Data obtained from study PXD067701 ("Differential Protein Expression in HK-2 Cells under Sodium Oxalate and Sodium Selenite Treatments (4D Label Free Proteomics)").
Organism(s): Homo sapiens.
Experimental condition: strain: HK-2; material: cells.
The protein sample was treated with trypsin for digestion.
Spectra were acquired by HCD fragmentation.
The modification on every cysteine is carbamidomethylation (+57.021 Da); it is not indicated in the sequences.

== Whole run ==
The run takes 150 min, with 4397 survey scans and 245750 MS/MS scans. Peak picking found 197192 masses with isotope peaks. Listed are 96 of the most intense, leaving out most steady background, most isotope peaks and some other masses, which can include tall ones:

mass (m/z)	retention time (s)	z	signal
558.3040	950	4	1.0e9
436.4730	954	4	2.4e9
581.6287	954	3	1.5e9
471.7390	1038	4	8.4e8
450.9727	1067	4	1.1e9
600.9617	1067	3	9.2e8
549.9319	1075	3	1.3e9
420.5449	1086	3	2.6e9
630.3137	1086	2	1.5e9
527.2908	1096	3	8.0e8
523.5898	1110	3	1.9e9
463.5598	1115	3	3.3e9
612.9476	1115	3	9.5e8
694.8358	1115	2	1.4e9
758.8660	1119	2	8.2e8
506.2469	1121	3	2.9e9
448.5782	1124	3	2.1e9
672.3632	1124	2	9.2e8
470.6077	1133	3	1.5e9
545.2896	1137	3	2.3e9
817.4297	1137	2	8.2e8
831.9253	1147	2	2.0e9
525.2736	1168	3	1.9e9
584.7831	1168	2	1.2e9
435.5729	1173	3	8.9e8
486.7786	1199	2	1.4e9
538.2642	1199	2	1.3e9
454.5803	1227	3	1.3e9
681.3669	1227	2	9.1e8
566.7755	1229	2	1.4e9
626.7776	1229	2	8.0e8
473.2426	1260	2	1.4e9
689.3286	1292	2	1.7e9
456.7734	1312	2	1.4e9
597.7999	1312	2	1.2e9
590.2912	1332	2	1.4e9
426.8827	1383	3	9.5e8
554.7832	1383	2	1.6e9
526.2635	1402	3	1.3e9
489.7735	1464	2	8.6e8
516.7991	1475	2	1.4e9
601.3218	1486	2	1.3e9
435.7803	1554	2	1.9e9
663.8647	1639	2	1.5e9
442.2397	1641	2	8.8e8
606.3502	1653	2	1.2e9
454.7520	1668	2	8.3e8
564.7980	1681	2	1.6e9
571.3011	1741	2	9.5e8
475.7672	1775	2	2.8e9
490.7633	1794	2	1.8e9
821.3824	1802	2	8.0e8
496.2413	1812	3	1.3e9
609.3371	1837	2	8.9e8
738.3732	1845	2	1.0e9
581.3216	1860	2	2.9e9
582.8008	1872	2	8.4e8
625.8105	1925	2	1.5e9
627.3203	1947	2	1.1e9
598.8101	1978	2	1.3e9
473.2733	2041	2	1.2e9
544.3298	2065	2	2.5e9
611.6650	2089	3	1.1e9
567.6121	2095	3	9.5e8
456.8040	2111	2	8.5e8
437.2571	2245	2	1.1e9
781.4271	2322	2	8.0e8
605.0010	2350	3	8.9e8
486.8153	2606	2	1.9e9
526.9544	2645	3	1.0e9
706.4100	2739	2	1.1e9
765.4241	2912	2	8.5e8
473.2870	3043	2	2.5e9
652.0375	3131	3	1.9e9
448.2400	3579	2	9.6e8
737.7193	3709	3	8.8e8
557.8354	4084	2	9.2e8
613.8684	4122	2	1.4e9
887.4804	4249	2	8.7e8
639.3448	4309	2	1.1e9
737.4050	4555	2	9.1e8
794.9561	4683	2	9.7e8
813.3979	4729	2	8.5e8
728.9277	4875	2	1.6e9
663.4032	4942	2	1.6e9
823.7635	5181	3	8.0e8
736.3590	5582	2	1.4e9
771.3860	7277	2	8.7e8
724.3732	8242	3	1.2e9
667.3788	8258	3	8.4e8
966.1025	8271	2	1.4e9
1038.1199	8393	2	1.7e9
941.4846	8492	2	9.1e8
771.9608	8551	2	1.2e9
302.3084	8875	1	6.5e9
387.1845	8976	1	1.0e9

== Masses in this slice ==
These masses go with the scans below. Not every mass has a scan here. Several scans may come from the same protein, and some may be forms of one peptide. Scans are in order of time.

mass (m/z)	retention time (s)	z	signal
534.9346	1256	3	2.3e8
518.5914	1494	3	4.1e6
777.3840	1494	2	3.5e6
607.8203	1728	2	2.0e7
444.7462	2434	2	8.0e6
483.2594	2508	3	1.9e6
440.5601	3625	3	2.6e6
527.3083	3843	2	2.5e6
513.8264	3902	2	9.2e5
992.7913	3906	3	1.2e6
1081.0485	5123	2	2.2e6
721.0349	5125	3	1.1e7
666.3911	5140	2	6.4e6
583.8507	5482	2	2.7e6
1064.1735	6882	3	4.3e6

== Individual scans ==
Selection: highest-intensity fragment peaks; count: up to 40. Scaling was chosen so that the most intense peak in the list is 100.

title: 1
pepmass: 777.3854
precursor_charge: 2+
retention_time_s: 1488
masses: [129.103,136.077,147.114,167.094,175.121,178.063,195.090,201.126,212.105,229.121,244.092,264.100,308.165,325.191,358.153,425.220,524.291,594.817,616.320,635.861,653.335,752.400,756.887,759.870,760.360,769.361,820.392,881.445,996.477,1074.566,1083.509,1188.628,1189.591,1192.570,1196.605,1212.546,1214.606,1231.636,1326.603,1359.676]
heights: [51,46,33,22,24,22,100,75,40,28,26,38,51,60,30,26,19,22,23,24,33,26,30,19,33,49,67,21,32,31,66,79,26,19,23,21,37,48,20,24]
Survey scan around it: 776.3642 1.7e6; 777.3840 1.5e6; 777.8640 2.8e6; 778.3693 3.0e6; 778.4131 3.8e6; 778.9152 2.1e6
Possible sequences:
1. GHYTQVVWADSYK 65%
Peak identities: 129.10 (y1-H2O) | 136.08 (imm Y) | 147.11 (y1) | 167.09 (a2) | 195.09 (b2) | 358.15 (b3) | 769.36 (y6) | 1196.61 (y10) | 1359.68 (y11)

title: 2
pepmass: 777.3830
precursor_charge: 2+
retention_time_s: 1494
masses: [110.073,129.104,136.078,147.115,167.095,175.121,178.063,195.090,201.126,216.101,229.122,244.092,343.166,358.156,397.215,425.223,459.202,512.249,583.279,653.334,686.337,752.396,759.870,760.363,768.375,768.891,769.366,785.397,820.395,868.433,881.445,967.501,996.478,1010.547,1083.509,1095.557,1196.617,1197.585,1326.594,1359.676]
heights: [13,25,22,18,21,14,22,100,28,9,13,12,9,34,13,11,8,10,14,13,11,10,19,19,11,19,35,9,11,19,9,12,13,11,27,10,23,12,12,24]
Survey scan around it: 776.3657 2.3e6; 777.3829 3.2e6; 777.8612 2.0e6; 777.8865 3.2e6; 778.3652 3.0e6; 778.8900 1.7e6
Possible sequences:
1. GHYTQVVWADSYK 99%
Peak identities: 110.07 (imm H) | 129.10 (y1-H2O) | 136.08 (imm Y) | 147.12 (y1) | 167.10 (a2) | 195.09 (b2) | 358.16 (b3) | 397.22 (y3) | 459.20 (b4) | 512.25 (y4) | 583.28 (y5) | 686.34 (b6) | 768.38 (precursor-H2O++) | 769.37 (y6) | 785.40 (b7) | 868.43 (y7) | 967.50 (y8) | 1095.56 (y9) | 1196.62 (y10) | 1359.68 (y11)

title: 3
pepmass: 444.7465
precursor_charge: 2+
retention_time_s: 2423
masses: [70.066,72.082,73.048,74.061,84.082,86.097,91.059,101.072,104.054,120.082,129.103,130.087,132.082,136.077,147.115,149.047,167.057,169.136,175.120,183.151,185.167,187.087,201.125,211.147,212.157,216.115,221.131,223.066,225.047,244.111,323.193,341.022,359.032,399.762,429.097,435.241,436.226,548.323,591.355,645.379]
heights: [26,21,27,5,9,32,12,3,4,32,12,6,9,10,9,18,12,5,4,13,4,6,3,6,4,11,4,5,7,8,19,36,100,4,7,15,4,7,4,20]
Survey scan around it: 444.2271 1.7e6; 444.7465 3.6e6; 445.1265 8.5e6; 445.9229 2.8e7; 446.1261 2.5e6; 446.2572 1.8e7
Possible sequences:
1. GWPIYPR 90%
Peak identities: 70.07 (imm P) | 86.10 (imm L/I) | 136.08 (imm Y) | 175.12 (y1) | 216.12 (a2) | 244.11 (b2) | 323.19 (y5++) | 435.24 (y3) | 436.23 (precursor-NH3++) | 548.32 (y4) | 645.38 (y5)

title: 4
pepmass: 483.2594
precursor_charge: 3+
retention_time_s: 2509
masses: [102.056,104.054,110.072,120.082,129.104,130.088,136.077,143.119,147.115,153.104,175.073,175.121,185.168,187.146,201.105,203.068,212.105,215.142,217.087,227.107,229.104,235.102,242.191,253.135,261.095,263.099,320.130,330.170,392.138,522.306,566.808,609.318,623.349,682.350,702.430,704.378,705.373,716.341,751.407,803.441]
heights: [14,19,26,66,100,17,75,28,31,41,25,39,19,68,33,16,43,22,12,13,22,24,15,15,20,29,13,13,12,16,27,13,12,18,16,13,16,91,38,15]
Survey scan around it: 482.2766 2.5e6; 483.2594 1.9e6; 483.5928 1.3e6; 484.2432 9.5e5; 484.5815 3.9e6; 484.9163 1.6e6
Possible sequences:
1. DSLTDLVEHYKK 90%
Peak identities: 102.06 (imm E) | 110.07 (imm H) | 129.10 (y1-H2O) | 130.09 (y1-NH3) | 136.08 (imm Y) | 147.12 (y1) | 175.07 (a2) | 203.07 (b2) | 330.17 (LTD internal) | 566.81 (y9++) | 623.35 (y10++) | 704.38 (y5) | 803.44 (y6)

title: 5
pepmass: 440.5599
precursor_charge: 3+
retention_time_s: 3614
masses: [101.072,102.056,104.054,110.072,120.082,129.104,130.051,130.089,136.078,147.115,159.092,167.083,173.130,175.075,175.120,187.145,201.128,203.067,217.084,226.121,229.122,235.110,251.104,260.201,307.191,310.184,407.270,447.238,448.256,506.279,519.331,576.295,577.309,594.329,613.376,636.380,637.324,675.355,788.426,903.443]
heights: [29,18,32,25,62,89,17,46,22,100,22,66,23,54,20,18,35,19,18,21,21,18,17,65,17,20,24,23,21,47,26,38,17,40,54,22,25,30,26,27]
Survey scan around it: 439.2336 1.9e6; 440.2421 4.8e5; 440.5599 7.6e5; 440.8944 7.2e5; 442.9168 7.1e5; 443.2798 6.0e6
Against scan 4, the neutral mass is about 128.10 Da lighter. Shared peaks include that scan's b2 and y1. Moved by the same mass: that scan's y6 to 675.36 (y5 here).
Possible sequences:
1. DSLTDLVEHYK 99%
Peak identities: 102.06 (imm E) | 110.07 (imm H) | 129.10 (y1-H2O) | 130.09 (y1-NH3) | 136.08 (imm Y) | 147.12 (y1) | 175.08 (a2) | 203.07 (b2) | 310.18 (y2) | 447.24 (y3) | 675.36 (y5) | 788.43 (y6) | 903.44 (y7)

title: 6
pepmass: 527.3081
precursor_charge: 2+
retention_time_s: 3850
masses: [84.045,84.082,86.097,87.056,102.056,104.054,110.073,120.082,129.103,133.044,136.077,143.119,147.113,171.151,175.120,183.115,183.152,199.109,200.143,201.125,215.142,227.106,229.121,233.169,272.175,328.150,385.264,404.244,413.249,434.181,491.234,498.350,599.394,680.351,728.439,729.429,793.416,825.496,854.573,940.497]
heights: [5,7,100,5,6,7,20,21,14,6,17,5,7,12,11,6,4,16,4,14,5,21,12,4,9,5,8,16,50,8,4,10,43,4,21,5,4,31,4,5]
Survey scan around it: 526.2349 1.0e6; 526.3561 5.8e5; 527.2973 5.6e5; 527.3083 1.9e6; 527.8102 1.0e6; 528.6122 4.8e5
Possible sequences:
1. IDPETLLPR 99%
Peak identities: 84.05 (imm E-H2O) | 86.10 (imm L/I) | 102.06 (imm E) | 175.12 (y1) | 199.11 (PE-CO internal) | 201.13 (a2) | 215.14 (TL internal) | 227.11 (PE internal) | 229.12 (b2) | 272.18 (y2) | 385.26 (y3) | 404.24 (y7-H2O++) | 413.25 (y7++) | 498.35 (y4) | 599.39 (y5) | 728.44 (y6) | 825.50 (y7)

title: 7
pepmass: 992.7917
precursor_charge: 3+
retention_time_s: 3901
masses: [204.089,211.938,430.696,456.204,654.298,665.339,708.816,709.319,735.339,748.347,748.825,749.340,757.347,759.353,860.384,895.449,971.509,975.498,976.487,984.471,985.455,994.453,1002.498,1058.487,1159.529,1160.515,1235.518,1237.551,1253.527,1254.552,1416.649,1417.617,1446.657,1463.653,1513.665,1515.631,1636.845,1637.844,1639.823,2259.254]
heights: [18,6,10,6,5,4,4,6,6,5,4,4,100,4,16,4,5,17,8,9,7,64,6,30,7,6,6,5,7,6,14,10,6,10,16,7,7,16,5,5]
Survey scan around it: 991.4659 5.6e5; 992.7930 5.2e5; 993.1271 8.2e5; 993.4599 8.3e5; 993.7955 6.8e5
Possible sequences:
1. YSLADQTSGDQSPLPPCTPTPPCAEMR 60%
Peak identities: 430.70 (y7++) | 654.30 (PPCTPT internal) | 708.82 (y12++) | 709.32 (y12++ isotope) | 748.35 (y13-H2O++) | 748.83 (y13-NH3++) | 757.35 (y13++) | 860.38 (y7) | 1058.49 (y9) | 1159.53 (y10) | 1235.52 (b12-H2O) | 1253.53 (b12) | 1416.65 (y12) | 1446.66 (b14-NH3) | 1463.65 (b14) | 1513.67 (y13)

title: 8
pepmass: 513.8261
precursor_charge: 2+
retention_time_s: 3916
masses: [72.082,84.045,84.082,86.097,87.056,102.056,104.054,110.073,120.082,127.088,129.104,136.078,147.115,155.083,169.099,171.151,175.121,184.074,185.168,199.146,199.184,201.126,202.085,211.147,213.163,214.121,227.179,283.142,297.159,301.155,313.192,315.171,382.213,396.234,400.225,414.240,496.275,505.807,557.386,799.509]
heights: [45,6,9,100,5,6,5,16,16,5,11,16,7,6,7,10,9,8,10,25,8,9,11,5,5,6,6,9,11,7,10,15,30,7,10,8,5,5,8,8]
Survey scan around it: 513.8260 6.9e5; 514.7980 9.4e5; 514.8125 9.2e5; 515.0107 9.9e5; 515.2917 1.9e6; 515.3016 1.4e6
Possible sequences:
1. LNELIGLVR 30%
Peak identities: 72.08 (imm V) | 84.05 (imm E-H2O) | 86.10 (imm L/I) | 87.06 (imm N) | 102.06 (imm E) | 175.12 (y1) | 557.39 (y5) | 799.51 (y7)

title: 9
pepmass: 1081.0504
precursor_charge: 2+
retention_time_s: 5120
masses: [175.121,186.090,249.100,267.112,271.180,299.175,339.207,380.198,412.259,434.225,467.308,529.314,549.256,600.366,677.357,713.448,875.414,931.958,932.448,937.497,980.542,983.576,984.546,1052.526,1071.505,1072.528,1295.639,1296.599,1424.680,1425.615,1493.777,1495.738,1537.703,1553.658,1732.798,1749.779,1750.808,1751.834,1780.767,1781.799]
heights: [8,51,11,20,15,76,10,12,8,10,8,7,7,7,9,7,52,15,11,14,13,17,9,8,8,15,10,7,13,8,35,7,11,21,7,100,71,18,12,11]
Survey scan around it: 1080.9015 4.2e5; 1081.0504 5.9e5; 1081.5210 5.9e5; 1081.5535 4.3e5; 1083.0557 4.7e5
Possible sequences:
1. ANILPDIENEDFIKDCVR 90%
Peak identities: 175.12 (y1) | 186.09 (b2) | 271.18 (a3) | 299.18 (b3) | 412.26 (b4) | 434.23 (y3) | 549.26 (y4) | 677.36 (y5) | 875.41 (y14++) | 931.96 (y15++) | 937.50 (y7) | 1052.53 (y8) | 1072.53 (precursor-NH3++) | 1295.64 (y10) | 1424.68 (y11) | 1732.80 (y14-NH3)

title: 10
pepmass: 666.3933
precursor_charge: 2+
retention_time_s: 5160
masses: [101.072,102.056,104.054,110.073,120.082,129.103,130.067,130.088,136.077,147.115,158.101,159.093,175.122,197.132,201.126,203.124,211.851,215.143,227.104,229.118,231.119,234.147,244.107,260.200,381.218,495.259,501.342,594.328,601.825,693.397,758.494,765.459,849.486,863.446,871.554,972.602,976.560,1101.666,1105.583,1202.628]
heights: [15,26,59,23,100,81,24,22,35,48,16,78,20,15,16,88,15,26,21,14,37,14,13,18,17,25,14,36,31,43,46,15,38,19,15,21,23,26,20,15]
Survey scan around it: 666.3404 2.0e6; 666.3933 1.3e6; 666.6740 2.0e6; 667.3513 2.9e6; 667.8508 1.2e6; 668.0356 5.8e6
Possible sequences:
1. MVETLGTVLQLK 99%
Peak identities: 101.07 (imm Q) | 102.06 (imm E) | 104.05 (imm M) | 129.10 (y1-H2O) | 130.09 (y1-NH3) | 147.12 (y1) | 203.12 (a2) | 231.12 (b2) | 260.20 (y2) | 501.34 (y4) | 758.49 (y7) | 1101.67 (y10)

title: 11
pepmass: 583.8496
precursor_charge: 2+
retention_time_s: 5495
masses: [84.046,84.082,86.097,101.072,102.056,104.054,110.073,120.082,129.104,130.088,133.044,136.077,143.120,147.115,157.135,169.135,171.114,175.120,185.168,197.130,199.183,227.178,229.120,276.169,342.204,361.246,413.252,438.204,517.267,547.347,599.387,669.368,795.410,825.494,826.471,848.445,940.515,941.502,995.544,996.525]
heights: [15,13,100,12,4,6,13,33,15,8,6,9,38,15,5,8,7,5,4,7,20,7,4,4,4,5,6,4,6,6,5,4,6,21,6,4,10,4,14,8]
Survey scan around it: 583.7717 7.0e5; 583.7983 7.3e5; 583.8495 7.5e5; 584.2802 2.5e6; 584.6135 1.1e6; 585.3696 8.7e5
Possible sequences:
1. LIDPETLLPR 40%
Peak identities: 84.05 (imm E-H2O) | 86.10 (imm L/I) | 102.06 (imm E) | 175.12 (y1) | 199.18 (a2) | 227.18 (b2) | 342.20 (b3) | 413.25 (y7++) | 599.39 (y5) | 825.49 (y7) | 940.52 (y8)

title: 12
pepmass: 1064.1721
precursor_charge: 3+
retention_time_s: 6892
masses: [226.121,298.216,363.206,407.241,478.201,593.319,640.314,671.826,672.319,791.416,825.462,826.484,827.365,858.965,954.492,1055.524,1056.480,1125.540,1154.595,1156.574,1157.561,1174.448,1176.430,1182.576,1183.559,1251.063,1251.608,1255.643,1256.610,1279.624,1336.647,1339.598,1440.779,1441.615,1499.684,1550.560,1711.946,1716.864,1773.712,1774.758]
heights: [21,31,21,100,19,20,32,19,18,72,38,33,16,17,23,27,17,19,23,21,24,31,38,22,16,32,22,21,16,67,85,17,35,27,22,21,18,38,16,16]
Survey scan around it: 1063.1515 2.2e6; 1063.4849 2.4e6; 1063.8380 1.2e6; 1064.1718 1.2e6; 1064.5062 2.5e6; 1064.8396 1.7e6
Possible sequences:
1. VSGFDALSNGAHFICNYGPGGNYPTWPYK picked at isotope +1 40%
2. VSGFDALSNGAHFICN[+0.9840]YGPGGNYPTWPYK 30%
3. VSGFDALSN[+0.9840]GAHFICNYGPGGNYPTWPYK 20%
Peak identities (first sequence): 226.12 (b3-H2O) | 407.24 (y3) | 593.32 (y4) | 640.31 (y11++) | 791.42 (y6) | 954.49 (y7) | 1125.54 (y9) | 1182.58 (y10) | 1279.62 (y11) | 1336.65 (y12) | 1499.68 (y13)

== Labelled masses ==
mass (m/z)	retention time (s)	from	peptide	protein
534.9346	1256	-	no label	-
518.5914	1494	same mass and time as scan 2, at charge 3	GHYTQVVWADSYK	GLIPR1
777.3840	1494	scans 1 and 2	GHYTQVVWADSYK	GLIPR1
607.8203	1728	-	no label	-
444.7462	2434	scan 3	GWPIYPR	GLIPR1
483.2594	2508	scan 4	DSLTDLVEHYKK	PTPN11
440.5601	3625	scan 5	DSLTDLVEHYK	PTPN11
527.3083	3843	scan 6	IDPETLLPR	CAND1
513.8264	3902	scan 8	LNELIGLVR (only a guess)	CAND1, if the peptide is right
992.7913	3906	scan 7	YSLADQTSGDQSPLPPCTPTPPCAEMR (uncertain)	PTPN11, if the peptide is right
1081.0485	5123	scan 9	ANILPDIENEDFIKDCVR	GLIPR1
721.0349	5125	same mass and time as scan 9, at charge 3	ANILPDIENEDFIKDCVR	GLIPR1
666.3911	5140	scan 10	MVETLGTVLQLK	PTPN11
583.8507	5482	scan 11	LIDPETLLPR (only a guess)	CAND1, if the peptide is right
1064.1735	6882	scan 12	VSGFDALSNGAHFICNYGPGGNYPTWPYK picked at isotope +1 (modification uncertain)	GLIPR1

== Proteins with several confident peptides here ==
- Scans 2, 3, 9 and 12: 4 peptides of Glioma pathogenesis-related protein 1 (GLIPR1, P48060). These scans cover residues 22-39, 136-148, 159-187 and 224-230 of its 266 residues. Scan 1 may belong here too.
- Scans 4, 5 and 10: 3 peptides of Tyrosine-protein phosphatase non-receptor type 11 (PTPN11, Q06124). These scans cover residues 188-199 and 202-213 of its 593 residues. Scan 7 may belong here too.